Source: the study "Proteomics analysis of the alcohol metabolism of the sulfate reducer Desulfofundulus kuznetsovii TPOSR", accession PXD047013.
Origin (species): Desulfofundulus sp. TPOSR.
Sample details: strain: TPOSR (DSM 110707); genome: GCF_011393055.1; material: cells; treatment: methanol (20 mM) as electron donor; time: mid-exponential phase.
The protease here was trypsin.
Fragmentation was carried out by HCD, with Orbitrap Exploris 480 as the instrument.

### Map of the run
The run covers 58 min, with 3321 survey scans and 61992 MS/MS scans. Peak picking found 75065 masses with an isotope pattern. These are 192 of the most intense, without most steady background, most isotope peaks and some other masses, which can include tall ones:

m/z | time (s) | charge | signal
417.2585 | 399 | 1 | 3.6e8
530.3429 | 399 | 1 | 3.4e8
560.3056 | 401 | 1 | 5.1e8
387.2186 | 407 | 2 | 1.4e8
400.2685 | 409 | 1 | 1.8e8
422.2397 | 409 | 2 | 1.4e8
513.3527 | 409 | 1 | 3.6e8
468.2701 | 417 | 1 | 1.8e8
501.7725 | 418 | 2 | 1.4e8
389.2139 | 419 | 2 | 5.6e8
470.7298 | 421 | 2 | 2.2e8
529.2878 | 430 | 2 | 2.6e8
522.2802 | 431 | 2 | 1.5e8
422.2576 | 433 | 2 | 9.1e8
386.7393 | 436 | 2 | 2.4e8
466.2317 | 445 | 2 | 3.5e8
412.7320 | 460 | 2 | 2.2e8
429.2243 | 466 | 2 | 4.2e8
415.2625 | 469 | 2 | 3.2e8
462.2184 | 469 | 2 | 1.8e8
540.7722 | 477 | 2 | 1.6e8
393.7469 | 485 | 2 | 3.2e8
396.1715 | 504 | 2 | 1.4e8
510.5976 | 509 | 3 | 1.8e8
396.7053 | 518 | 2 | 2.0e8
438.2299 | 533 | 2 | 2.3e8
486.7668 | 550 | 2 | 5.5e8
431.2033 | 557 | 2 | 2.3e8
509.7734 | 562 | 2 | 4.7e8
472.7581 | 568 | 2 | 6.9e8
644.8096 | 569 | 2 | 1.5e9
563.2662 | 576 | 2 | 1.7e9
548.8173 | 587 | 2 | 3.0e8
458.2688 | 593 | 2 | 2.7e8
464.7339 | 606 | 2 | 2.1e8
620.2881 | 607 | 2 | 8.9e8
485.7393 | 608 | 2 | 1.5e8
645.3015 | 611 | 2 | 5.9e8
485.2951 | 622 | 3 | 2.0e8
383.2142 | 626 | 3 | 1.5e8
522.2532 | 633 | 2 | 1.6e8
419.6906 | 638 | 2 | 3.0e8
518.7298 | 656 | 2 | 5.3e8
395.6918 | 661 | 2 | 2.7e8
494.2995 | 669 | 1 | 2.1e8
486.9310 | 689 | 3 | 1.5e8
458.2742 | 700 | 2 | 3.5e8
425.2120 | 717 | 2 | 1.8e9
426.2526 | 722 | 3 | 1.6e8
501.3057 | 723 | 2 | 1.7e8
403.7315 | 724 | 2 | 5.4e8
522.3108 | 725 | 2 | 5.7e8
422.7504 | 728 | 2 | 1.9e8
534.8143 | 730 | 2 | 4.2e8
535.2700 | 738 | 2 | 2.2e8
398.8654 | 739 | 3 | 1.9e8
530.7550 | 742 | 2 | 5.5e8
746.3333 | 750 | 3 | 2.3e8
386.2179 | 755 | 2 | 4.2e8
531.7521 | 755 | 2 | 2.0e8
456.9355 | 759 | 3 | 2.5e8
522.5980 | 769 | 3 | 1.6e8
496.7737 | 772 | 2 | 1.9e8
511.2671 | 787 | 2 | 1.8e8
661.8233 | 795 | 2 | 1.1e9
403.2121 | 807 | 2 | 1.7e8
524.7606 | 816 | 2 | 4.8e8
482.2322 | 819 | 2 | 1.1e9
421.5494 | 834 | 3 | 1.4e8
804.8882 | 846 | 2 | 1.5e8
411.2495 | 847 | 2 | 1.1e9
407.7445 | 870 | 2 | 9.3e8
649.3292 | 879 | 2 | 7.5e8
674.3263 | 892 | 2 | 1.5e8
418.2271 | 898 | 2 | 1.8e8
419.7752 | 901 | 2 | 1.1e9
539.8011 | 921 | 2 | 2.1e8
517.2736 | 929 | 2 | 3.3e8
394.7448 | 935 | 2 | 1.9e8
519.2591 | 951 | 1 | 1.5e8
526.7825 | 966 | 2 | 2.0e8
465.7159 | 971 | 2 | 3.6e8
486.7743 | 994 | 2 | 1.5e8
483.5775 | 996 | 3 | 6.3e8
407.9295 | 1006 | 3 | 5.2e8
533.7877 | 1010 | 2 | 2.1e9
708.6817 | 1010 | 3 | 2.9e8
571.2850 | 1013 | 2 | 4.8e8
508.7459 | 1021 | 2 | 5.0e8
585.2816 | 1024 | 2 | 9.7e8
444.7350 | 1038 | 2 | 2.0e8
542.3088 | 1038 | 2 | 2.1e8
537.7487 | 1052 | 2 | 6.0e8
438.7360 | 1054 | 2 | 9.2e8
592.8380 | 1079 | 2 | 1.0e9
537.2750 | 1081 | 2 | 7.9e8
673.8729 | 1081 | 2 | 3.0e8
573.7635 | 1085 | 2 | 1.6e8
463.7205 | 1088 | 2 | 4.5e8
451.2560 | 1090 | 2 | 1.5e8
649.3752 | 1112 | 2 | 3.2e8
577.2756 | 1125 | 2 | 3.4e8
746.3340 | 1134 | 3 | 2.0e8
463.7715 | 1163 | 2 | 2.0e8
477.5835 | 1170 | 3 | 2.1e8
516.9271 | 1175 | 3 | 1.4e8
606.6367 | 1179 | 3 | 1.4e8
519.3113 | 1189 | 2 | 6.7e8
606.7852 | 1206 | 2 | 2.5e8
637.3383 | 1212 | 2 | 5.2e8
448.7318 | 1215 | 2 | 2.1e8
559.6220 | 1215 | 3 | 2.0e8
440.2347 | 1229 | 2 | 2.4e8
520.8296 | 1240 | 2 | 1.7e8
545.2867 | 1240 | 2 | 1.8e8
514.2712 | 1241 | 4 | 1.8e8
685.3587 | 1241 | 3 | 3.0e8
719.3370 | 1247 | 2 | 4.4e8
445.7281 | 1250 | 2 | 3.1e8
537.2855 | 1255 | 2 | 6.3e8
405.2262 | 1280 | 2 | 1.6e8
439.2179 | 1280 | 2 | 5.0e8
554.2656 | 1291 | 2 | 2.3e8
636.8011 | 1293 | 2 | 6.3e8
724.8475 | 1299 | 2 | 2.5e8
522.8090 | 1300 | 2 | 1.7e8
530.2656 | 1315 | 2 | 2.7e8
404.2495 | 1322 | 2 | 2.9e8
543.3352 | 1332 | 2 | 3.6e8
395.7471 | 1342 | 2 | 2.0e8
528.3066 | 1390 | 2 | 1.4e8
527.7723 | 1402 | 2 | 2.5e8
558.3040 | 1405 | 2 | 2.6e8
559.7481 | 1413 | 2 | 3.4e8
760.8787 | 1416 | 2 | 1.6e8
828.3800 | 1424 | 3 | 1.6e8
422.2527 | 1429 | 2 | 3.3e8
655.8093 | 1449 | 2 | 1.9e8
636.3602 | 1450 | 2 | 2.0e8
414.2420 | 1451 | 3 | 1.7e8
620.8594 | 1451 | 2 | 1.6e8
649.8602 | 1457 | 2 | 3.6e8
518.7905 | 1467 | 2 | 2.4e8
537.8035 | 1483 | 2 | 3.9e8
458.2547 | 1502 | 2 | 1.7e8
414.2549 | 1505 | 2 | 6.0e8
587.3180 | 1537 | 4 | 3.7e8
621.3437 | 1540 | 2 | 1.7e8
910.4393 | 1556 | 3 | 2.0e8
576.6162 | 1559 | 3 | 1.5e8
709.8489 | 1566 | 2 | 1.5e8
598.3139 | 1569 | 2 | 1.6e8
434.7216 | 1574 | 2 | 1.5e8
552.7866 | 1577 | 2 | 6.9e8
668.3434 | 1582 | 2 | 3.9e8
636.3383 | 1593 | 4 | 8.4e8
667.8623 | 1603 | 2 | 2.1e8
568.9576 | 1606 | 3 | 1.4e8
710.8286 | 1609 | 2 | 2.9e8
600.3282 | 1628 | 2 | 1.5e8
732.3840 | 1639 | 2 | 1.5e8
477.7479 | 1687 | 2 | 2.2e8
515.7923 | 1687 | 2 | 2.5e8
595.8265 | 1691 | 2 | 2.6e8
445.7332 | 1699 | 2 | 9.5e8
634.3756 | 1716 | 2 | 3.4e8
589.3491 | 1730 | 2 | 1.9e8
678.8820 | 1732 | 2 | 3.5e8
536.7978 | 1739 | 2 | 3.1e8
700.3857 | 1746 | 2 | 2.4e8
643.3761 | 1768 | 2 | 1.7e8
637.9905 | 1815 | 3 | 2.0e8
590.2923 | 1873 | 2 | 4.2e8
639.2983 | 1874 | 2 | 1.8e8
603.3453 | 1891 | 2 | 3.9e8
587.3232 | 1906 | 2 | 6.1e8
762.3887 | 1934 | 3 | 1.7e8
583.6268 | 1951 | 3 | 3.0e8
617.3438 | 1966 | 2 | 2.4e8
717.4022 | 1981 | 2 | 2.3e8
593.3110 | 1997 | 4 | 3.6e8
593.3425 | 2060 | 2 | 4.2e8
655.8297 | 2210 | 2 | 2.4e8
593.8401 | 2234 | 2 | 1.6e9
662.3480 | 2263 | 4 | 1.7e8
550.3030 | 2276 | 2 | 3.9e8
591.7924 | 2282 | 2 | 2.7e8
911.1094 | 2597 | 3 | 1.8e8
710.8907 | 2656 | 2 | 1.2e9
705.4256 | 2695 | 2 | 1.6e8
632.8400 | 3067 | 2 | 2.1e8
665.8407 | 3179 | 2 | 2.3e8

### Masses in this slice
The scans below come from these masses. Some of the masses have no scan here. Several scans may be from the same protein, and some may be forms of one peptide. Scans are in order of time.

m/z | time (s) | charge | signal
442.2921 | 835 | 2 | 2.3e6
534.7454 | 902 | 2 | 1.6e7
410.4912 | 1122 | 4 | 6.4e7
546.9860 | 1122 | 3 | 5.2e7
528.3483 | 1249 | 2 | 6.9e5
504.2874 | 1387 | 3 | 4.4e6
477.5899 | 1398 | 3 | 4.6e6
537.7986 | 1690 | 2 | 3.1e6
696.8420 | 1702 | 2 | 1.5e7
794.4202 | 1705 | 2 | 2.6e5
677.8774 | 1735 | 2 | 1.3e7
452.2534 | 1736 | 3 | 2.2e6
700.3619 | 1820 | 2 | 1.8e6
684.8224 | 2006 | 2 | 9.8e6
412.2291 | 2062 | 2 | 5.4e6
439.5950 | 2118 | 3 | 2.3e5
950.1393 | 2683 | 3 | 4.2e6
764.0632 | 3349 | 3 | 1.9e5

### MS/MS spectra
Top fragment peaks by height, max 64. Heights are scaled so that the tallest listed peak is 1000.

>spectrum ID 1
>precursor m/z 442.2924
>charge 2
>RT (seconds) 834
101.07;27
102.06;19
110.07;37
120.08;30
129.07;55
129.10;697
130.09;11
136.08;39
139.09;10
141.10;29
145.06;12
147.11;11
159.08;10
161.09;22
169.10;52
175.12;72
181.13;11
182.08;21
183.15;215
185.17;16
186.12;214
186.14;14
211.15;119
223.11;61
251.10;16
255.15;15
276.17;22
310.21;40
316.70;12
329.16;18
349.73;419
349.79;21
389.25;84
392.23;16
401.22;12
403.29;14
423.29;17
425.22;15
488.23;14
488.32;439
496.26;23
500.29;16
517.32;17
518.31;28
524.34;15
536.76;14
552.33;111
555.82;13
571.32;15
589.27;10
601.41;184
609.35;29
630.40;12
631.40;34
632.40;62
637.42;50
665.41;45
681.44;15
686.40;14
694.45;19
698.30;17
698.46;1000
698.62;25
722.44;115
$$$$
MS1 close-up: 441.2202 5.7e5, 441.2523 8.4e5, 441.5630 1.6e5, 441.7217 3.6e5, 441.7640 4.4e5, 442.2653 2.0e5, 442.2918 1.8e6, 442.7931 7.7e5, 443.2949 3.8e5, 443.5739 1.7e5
What it could be:
1) GKPIVITR - very strong, 99%
Matched peaks:
169.10,b2-NH3
175.12,y1
183.15,int(PI-CO)
186.12,b2
211.15,int(PI)
276.17,y2
310.21,int(PIV)
349.73,y6²⁺
389.25,y3
488.32,y4
601.41,y5
698.46,y6

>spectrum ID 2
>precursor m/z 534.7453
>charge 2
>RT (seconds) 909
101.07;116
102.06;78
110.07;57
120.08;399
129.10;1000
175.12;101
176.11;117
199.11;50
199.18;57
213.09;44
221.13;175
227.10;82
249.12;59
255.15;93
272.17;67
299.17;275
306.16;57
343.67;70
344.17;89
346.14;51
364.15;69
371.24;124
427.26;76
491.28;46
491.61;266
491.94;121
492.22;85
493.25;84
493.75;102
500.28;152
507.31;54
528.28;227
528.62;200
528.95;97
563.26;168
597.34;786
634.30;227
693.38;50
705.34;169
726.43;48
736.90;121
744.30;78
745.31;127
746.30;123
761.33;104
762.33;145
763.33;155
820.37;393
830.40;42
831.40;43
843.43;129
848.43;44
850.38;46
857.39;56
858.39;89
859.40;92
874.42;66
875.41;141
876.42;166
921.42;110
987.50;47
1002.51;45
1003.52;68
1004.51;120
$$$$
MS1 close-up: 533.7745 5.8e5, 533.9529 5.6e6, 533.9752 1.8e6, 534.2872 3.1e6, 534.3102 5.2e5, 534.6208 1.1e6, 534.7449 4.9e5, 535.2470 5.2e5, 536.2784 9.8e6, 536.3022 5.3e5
What it could be:
1) FTDAAAGEMR - very strong, 99%
Matched peaks:
102.06,imm(E)
120.08,imm(F)
175.12,y1
221.13,a2
249.12,b2
306.16,y2
344.17,y7-H2O²⁺
346.14,b3-H2O
364.15,b3
563.26,y5
634.30,y6
705.34,y7
745.31,b8-H2O
763.33,b8
820.37,y8
921.42,y9

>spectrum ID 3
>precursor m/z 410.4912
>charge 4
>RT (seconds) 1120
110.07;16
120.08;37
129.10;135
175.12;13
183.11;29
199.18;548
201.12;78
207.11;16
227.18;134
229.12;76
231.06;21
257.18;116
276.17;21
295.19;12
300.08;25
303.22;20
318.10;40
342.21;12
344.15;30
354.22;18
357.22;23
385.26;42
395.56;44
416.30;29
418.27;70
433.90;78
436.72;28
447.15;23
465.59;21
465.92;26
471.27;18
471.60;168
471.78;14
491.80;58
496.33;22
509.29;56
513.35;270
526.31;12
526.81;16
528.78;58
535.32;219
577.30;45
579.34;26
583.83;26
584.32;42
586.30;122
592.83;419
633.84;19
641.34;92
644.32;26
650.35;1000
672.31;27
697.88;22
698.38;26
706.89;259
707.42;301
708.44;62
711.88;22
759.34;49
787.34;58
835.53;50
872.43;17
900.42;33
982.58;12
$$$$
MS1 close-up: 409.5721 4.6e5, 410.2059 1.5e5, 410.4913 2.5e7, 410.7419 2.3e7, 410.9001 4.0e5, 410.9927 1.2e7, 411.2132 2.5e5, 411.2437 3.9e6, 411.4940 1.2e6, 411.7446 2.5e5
What it could be:
1) ILLDDSFKGHPLRK - very strong, 99%
Matched peaks:
110.07,imm(H)
120.08,imm(F)
129.10,y1-H2O
199.18,a2
201.12,int(LD-CO)
227.18,b2
229.12,int(LD)
231.06,int(DD)
257.18,y4²⁺
276.17,int(FK)
300.08,int(DDS-H2O)
303.22,y2
318.10,int(DDS)
342.21,int(LLD)
344.15,int(LDD)
354.22,y6²⁺
357.22,y9³⁺
395.56,y10³⁺
416.30,y3
418.27,y7²⁺
433.90,y11³⁺
471.60,y12³⁺
491.80,y8²⁺
496.33,y4-NH3
509.29,y13³⁺
513.35,y4
526.81,y9-NH3²⁺
535.32,y9²⁺
583.83,y10-H2O²⁺
584.32,y10-NH3²⁺
592.83,y10²⁺
641.34,y11-H2O²⁺
650.35,y11²⁺
697.88,y12-H2O²⁺
698.38,y12-H2O²⁺ iso1
706.89,y12²⁺
835.53,y7

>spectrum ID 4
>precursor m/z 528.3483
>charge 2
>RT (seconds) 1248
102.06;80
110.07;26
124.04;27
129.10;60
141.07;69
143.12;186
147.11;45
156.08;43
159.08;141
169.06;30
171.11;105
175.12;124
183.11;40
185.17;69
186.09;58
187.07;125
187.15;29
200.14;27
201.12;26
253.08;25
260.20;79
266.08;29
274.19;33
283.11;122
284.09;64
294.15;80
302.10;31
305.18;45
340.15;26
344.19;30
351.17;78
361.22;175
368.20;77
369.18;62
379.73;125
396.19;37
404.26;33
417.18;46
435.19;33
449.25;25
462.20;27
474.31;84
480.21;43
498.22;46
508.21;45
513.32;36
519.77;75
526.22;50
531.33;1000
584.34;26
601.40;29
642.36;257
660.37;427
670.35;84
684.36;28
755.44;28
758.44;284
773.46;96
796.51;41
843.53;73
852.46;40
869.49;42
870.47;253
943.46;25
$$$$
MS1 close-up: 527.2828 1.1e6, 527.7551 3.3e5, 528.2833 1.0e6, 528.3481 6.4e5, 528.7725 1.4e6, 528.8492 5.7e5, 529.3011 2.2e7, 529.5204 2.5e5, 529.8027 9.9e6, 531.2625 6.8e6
What it could be:
1) VINKLIDIK - weak, 40%
Matched peaks:
129.10,y1-H2O
147.11,y1
185.17,a2
260.20,y2
601.40,y5
796.51,b7
843.53,y7

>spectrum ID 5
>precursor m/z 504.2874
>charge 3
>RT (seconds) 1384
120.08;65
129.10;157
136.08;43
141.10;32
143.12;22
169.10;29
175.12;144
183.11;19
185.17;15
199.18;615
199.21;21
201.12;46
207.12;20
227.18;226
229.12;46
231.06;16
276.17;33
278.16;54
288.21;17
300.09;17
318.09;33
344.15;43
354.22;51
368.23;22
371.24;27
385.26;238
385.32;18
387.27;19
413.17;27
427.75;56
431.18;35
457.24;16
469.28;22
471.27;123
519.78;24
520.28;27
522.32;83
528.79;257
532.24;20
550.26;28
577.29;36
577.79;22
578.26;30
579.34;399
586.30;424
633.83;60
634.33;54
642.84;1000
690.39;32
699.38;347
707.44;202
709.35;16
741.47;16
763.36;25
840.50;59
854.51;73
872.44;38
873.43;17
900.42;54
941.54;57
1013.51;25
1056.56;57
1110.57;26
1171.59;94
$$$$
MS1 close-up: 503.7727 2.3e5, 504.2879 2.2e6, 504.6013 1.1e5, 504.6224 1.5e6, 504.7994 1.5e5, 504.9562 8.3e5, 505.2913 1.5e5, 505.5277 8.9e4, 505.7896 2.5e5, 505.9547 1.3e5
Compared with scan 3, this peptide measures about 128.10 Da lighter. Recurring here: scan 3's b2. Moved by the same mass, divided by the ion's charge: scan 3's y2 to 175.12 (y1 here), y3 to 288.21 (y2 here), y4 to 385.26 (y3 here), y7 to 707.44 (y6 here), y7²⁺ to 354.22 (y6²⁺ here).
What it could be:
1) ILLDDSFKGHPLR - very strong, 99%
Matched peaks:
120.08,imm(F)
175.12,y1
199.18,a2
201.12,int(LD-CO)
227.18,b2
229.12,int(LD)
231.06,int(DD)
276.17,int(FK)
288.21,y2
318.09,int(DDS)
344.15,int(LDD)
354.22,y6²⁺
368.23,y3-NH3
385.26,y3
427.75,y7²⁺
431.18,int(LDDS)
471.27,y8²⁺
519.78,y9-H2O²⁺
520.28,y9-NH3²⁺
522.32,y4
528.79,y9²⁺
577.29,y10-H2O²⁺
577.79,y10-NH3²⁺
579.34,y5
586.30,y10²⁺
633.83,y11-H2O²⁺
634.33,y11-NH3²⁺
642.84,y11²⁺
690.39,y12-H2O²⁺
699.38,y12²⁺
707.44,y6
854.51,y7
941.54,y8
1056.56,y9
1171.59,y10

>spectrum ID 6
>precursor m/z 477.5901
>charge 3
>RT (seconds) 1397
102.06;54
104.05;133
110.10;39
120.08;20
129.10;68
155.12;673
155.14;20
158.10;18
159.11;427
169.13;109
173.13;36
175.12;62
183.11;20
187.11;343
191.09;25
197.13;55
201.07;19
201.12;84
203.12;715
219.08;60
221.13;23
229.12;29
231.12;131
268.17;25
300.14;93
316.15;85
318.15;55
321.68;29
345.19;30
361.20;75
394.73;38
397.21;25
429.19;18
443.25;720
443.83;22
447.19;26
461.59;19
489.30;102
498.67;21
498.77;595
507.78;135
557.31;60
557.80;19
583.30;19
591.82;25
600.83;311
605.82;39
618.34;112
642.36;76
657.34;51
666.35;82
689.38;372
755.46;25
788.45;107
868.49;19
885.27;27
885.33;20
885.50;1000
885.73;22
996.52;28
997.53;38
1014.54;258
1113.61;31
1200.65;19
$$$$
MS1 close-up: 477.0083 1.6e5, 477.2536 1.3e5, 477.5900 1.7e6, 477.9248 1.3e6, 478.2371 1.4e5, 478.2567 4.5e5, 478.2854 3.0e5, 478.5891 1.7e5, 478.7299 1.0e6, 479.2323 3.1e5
What it could be:
1) VMSVEPVAEKWR - very strong, 99%
Matched peaks:
102.06,imm(E)
104.05,imm(M)
159.11,int(SV-CO)
169.13,int(PV-CO)
175.12,y1
187.11,int(SV)
191.09,int(MS-CO)
197.13,int(PV)
201.07,int(MS-H2O)
201.12,int(VE-CO)
203.12,a2
219.08,int(MS)
229.12,int(VE)
231.12,b2
268.17,int(PVA)
300.14,b3-H2O
316.15,int(SVE)
318.15,b3
345.19,y5²⁺
361.20,y2
394.73,y6²⁺
397.21,int(EPVA)
443.25,y7²⁺
447.19,int(MSVE)
489.30,y3
498.77,y8-H2O²⁺
507.78,y8²⁺
557.31,y9²⁺
591.82,y10-H2O²⁺
600.83,y10²⁺
618.34,y4
657.34,y11-H2O²⁺
666.35,y11²⁺
689.38,y5
788.45,y6
885.50,y7
1014.54,y8
1113.61,y9
1200.65,y10

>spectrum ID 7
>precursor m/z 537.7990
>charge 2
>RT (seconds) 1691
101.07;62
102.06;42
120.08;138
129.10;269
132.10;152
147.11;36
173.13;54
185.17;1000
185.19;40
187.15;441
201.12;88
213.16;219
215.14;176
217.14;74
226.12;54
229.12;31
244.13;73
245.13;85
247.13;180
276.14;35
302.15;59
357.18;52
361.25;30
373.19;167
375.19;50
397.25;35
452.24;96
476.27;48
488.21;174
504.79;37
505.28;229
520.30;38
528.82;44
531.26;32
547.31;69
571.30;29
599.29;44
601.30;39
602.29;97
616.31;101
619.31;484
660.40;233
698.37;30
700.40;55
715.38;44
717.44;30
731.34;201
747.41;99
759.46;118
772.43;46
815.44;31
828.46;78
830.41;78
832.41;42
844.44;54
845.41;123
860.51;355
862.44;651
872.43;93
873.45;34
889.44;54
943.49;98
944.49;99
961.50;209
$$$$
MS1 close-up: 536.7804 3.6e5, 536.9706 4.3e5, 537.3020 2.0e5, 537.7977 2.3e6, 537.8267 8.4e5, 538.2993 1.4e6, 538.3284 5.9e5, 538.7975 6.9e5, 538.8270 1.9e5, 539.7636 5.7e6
What it could be:
1) LVDKPFQDL - very strong, 99%
Matched peaks:
101.07,imm(Q)
120.08,imm(F)
132.10,y1
185.17,a2
213.16,b2
217.14,int(PF-CO)
229.12,y2-H2O
244.13,int(DK)
245.13,int(PF)
247.13,y2
276.14,int(FQ)
357.18,y3-H2O
373.19,int(PFQ)
375.19,y3
488.21,int(PFQD)
601.30,y5-H2O
602.29,y5-NH3
619.31,y5
700.40,b6
747.41,y6
828.46,b7
844.44,y7-H2O
845.41,y7-NH3
862.44,y7
943.49,b8
944.49,y8-NH3
961.50,y8

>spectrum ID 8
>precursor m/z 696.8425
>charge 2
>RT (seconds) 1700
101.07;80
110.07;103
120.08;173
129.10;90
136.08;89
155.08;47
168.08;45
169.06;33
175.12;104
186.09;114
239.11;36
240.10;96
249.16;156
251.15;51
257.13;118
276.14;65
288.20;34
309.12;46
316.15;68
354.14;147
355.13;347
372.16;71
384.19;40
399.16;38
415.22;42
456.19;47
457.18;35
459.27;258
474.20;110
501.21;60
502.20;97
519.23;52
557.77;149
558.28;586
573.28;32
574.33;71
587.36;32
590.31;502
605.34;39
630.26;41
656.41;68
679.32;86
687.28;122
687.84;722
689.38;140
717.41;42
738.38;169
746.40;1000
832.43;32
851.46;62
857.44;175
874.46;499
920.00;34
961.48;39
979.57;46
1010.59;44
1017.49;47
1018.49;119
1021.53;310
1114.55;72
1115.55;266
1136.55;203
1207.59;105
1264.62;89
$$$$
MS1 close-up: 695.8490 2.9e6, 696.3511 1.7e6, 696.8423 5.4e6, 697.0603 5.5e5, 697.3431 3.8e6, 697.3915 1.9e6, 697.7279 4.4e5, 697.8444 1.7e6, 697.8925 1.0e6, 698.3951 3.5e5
What it could be:
1) QGADFQGVMGNIR - very strong, 99%
Matched peaks:
101.07,a1
120.08,imm(F)
168.08,b2-H2O
169.06,b2-NH3
175.12,y1
186.09,b2
239.11,b3-H2O
240.10,b3-NH3
257.13,b3
276.14,int(FQ)
288.20,y2
354.14,b4-H2O
355.13,b4-NH3
372.16,b4
459.27,y4
501.21,b5-H2O
502.20,b5-NH3
519.23,b5
573.28,y5-NH3
590.31,y5
630.26,b6-NH3
687.28,b7-NH3
687.84,parent-H2O²⁺
689.38,y6
746.40,y7
857.44,y8-NH3
874.46,y8
1021.53,y9
1136.55,y10
1207.59,y11
1264.62,y12

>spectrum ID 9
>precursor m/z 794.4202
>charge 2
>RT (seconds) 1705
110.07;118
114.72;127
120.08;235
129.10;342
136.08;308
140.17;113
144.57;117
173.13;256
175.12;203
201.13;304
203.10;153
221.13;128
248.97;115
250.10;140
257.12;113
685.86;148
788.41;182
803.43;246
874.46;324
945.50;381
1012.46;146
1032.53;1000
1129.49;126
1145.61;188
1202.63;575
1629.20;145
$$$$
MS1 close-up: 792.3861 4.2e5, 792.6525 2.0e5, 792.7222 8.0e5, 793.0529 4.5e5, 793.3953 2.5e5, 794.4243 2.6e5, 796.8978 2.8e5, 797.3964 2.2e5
What it could be:
1) SLGQGLSAANGMALAAR - very strong, 99%
Matched peaks:
173.13,a2
175.12,y1
201.13,b2
803.43,y8
874.46,y9
945.50,y10
1032.53,y11
1145.61,y12
1202.63,y13

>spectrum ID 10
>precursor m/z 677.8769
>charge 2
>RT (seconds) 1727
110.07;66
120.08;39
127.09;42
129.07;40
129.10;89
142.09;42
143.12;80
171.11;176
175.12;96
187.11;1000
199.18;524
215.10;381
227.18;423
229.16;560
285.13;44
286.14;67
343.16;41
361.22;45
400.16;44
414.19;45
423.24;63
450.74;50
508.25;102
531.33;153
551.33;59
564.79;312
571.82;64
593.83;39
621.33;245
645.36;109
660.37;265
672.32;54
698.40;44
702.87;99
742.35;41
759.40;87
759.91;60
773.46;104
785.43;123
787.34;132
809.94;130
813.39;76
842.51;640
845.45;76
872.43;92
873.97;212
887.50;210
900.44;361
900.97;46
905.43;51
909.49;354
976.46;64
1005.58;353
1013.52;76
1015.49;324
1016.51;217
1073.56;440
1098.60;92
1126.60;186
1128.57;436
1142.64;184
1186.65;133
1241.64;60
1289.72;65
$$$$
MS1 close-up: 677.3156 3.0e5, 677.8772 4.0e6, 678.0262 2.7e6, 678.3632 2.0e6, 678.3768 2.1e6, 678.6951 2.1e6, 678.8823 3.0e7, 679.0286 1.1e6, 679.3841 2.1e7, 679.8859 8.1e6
Relative to scan 5, the neutral mass is about 156.10 Da lighter. Shared peaks include that scan's b2. Shifted by that mass, divided by the ion's charge: that scan's y3 to 229.16 (y2 here), y5 to 423.24 (y4 here), y6 to 551.33 (y5 here), y7 to 698.40 (y6 here), y9²⁺ to 450.74 (y8²⁺ here).
What it could be:
1) ILLDDSFKGHPL - very strong, 99%
Matched peaks:
110.07,imm(H)
120.08,imm(F)
199.18,a2
227.18,b2
229.16,y2
423.24,y4
450.74,y8²⁺
508.25,y9²⁺
551.33,y5
564.79,y10²⁺
621.33,y11²⁺
698.40,y6
1015.49,y9
1098.60,a10
1126.60,b10
1128.57,y10

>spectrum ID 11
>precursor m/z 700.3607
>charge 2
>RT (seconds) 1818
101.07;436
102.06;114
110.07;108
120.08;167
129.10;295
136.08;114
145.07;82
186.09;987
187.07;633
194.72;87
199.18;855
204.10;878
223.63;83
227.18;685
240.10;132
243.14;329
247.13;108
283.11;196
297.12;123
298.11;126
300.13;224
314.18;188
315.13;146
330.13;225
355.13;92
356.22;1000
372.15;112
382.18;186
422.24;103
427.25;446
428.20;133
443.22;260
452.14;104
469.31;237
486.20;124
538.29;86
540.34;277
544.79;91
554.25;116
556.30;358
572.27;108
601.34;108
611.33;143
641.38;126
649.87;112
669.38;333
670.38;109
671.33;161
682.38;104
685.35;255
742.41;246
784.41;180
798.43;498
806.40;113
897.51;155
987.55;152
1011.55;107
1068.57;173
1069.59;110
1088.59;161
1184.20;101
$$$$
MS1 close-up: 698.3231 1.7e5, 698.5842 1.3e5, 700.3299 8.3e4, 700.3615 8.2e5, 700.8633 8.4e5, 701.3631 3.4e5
What it could be:
1) ILELAEEVNGQQG - very strong, 99%
Matched peaks:
101.07,imm(Q)
102.06,imm(E)
186.09,y2-H2O
187.07,y2-NH3
199.18,a2
204.10,y2
227.18,b2
243.14,int(LE)
300.13,int(NGQ)
315.13,y3-NH3
330.13,int(AEE)
356.22,b3
372.15,y4-NH3
443.22,int(ELAE)
469.31,b4
486.20,y5-NH3
540.34,b5
669.38,b6
798.43,b7
897.51,b8
1011.55,b9
1068.57,b10

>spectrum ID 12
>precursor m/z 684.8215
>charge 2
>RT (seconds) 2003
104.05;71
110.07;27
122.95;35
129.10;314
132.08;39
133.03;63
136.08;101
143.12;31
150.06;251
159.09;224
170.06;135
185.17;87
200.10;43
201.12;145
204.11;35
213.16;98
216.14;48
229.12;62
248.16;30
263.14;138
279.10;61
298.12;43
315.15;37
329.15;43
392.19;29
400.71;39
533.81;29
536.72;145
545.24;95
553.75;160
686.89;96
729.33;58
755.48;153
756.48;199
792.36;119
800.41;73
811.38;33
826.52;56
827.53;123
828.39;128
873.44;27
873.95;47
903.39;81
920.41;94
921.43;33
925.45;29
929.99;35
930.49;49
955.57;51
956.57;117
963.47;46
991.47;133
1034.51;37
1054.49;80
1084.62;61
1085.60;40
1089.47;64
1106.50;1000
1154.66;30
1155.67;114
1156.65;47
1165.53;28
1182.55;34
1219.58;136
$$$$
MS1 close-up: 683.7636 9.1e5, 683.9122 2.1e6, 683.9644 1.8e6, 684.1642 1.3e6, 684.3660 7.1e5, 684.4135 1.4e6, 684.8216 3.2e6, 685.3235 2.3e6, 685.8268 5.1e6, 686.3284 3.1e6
What it could be:
1) WQEREVYDLM - very strong, 99%
Matched peaks:
104.05,imm(M)
136.08,imm(Y)
150.06,y1
159.09,imm(W)
201.12,int(EV-CO)
229.12,int(EV)
263.14,y2
279.10,int(YD)
298.12,b2-NH3
315.15,b2
545.24,b8-NH3²⁺
553.75,b8²⁺
729.33,b5
811.38,b6-NH3
925.45,y7
963.47,a7
991.47,b7
1054.49,y8
1089.47,b8-NH3
1106.50,b8
1165.53,y9-NH3
1182.55,y9
1219.58,b9

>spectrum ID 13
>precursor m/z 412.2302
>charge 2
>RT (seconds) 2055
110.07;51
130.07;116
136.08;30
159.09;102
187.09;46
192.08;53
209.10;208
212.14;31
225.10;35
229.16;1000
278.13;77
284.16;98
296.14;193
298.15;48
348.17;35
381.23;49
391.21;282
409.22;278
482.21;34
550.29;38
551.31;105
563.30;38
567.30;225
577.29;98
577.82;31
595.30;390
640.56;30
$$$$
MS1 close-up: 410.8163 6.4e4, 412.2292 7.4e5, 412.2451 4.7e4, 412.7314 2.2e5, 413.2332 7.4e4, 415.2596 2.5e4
What it could be:
1) AHSLWPL - strong, 95%
Matched peaks:
110.07,imm(H)
159.09,imm(W)
209.10,b2
229.16,y2
278.13,b3-H2O
296.14,b3
298.15,b5²⁺
381.23,a4
391.21,b4-H2O
409.22,b4
567.30,a5
577.29,b5-H2O
595.30,b5

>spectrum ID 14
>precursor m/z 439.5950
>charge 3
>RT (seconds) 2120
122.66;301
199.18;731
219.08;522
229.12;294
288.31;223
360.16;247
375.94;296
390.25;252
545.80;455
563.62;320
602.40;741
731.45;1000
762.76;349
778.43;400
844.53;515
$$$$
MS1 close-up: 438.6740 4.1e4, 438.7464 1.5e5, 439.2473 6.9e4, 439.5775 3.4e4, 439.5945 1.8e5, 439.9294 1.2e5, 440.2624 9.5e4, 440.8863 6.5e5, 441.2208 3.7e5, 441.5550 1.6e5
What it could be:
1) LLDMLELVKSR - very strong, 99%
Matched peaks:
199.18,a2
229.12,int(LD)
360.16,int(LDM)
390.25,y3
545.80,y9²⁺
602.40,y5
731.45,y6
844.53,y7

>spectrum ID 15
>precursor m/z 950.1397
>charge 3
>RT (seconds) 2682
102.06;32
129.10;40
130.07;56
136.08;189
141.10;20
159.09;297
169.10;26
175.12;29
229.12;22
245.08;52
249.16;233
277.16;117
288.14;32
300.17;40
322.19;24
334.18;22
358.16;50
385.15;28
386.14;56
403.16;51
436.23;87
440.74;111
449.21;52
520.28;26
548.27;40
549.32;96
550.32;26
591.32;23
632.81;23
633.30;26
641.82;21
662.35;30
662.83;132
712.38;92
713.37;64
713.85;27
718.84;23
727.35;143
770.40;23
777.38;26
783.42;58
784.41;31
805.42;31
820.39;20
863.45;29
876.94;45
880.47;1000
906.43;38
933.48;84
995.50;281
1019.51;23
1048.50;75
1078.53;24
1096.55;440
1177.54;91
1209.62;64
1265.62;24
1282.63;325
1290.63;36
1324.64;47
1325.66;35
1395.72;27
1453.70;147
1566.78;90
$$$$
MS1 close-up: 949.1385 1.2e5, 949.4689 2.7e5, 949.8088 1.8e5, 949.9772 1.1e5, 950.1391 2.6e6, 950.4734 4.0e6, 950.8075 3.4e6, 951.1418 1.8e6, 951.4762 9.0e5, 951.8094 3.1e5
What it could be:
1) YLGDVKEQYLDEIWTDPAYINFR - very strong, 99%
Matched peaks:
102.06,imm(E)
136.08,imm(Y)
141.10,int(PA-CO)
159.09,imm(W)
169.10,int(PA)
175.12,y1
229.12,int(LD)
245.08,int(DE)
249.16,a2
277.16,b2
288.14,int(WT)
300.17,int(IW)
322.19,y2
334.18,b3
358.16,int(LDE)
385.15,int(WTD-H2O)
403.16,int(WTD)
436.23,y3
440.74,y7²⁺
449.21,b4
520.28,a5
548.27,b5
549.32,y4
632.81,y10-H2O²⁺
633.30,y10-NH3²⁺
641.82,y10²⁺
662.83,b11²⁺
712.38,y5
718.84,b12-NH3²⁺
727.35,b12²⁺
783.42,y6
805.42,b7
820.39,y13²⁺
863.45,y7-NH3
876.94,b14²⁺
880.47,y7
933.48,b8
995.50,y8
1078.53,b9-H2O
1096.55,b9
1209.62,b10
1265.62,y10-NH3
1282.63,y10
1324.64,b11
1395.72,y11
1453.70,b12
1566.78,b13

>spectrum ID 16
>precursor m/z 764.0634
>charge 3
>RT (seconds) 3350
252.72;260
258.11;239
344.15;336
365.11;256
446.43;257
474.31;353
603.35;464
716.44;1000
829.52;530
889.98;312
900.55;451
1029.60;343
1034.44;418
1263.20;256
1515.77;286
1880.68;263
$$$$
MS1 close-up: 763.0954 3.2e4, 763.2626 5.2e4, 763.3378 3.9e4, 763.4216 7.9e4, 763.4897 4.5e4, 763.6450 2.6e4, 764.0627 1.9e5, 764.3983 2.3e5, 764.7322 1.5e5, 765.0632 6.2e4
What it could be:
1) VDEYQDINGVQEAILELVSR - strong, 90%
Matched peaks:
258.11,int(QE)
344.15,b3
474.31,y4
603.35,y5
716.44,y6
829.52,y7
900.55,y8
1029.60,y9
1034.44,b9

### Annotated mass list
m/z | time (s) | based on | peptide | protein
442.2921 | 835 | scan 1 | GKPIVITR | Tungsten cofactor oxidoreducase radical SAM maturase (A0A1M6IQS3)
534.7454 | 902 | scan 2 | FTDAAAGEMR | addA
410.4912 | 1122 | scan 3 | ILLDDSFKGHPLRK | NADH-quinone oxidoreductase subunit C (A0A1M6KVJ9)
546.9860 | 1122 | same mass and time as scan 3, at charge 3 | ILLDDSFKGHPLRK | NADH-quinone oxidoreductase subunit C (A0A1M6KVJ9)
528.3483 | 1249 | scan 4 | VINKLIDIK (only a guess) | Tungsten cofactor oxidoreducase radical SAM maturase (A0A1M6IQS3), if the peptide is right
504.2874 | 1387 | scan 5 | ILLDDSFKGHPLR | NADH-quinone oxidoreductase subunit C (A0A1M6KVJ9)
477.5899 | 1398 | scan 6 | VMSVEPVAEKWR | Transketolase (A0A1M6C1U9)
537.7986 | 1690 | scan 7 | LVDKPFQDL | addA
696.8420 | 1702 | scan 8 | QGADFQGVMGNIR | Tungsten cofactor oxidoreducase radical SAM maturase (A0A1M6IQS3)
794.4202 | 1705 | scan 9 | SLGQGLSAANGMALAAR | Transketolase (A0A1M6C1U9)
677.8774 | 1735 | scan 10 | ILLDDSFKGHPL | NADH-quinone oxidoreductase subunit C (A0A1M6KVJ9)
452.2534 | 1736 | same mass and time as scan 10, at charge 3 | ILLDDSFKGHPL | NADH-quinone oxidoreductase subunit C (A0A1M6KVJ9)
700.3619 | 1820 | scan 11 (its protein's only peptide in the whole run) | ILELAEEVNGQQG | Uncharacterized protein (A0A1M6MPC6) (rests on one peptide)
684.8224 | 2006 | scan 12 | WQEREVYDLM | NADH-quinone oxidoreductase subunit C (A0A1M6KVJ9)
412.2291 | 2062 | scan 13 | AHSLWPL | nuoB
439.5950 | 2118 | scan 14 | LLDMLELVKSR | Tungsten cofactor oxidoreducase radical SAM maturase (A0A1M6IQS3)
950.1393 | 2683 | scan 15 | YLGDVKEQYLDEIWTDPAYINFR | Tungsten cofactor oxidoreducase radical SAM maturase (A0A1M6IQS3)
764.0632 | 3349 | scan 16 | VDEYQDINGVQEAILELVSR | addA

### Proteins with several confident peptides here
- Scans 1, 8, 14 and 15: 4 peptides of Tungsten cofactor oxidoreducase radical SAM maturase (SAMN02745219_02400, A0A1M6IQS3, Desulfofundulus thermosubterraneus). These scans cover residues 15-22, 127-137, 183-195 and 332-354 of its 404 residues. Scan 4 may belong here too.
- Scans 2, 7 and 16: 3 peptides of ATP-dependent helicase/nuclease subunit A (addA, A0A1M6H9V7, Desulfofundulus thermosubterraneus). These scans cover residues 60-69, 271-279 and 421-440 of its 1304 residues.
- Scans 3, 5, 10 and 12: 4 peptides of NADH-quinone oxidoreductase subunit C (SAMN02745219_02981, A0A1M6KVJ9, Desulfofundulus thermosubterraneus). These scans cover residues 107-116 and 130-143 of its 152 residues.
- Scans 6 and 9: 2 peptides of Transketolase (SAMN02745219_00565, A0A1M6C1U9, Desulfofundulus thermosubterraneus). These scans cover residues 119-135 and 190-201 of its 272 residues.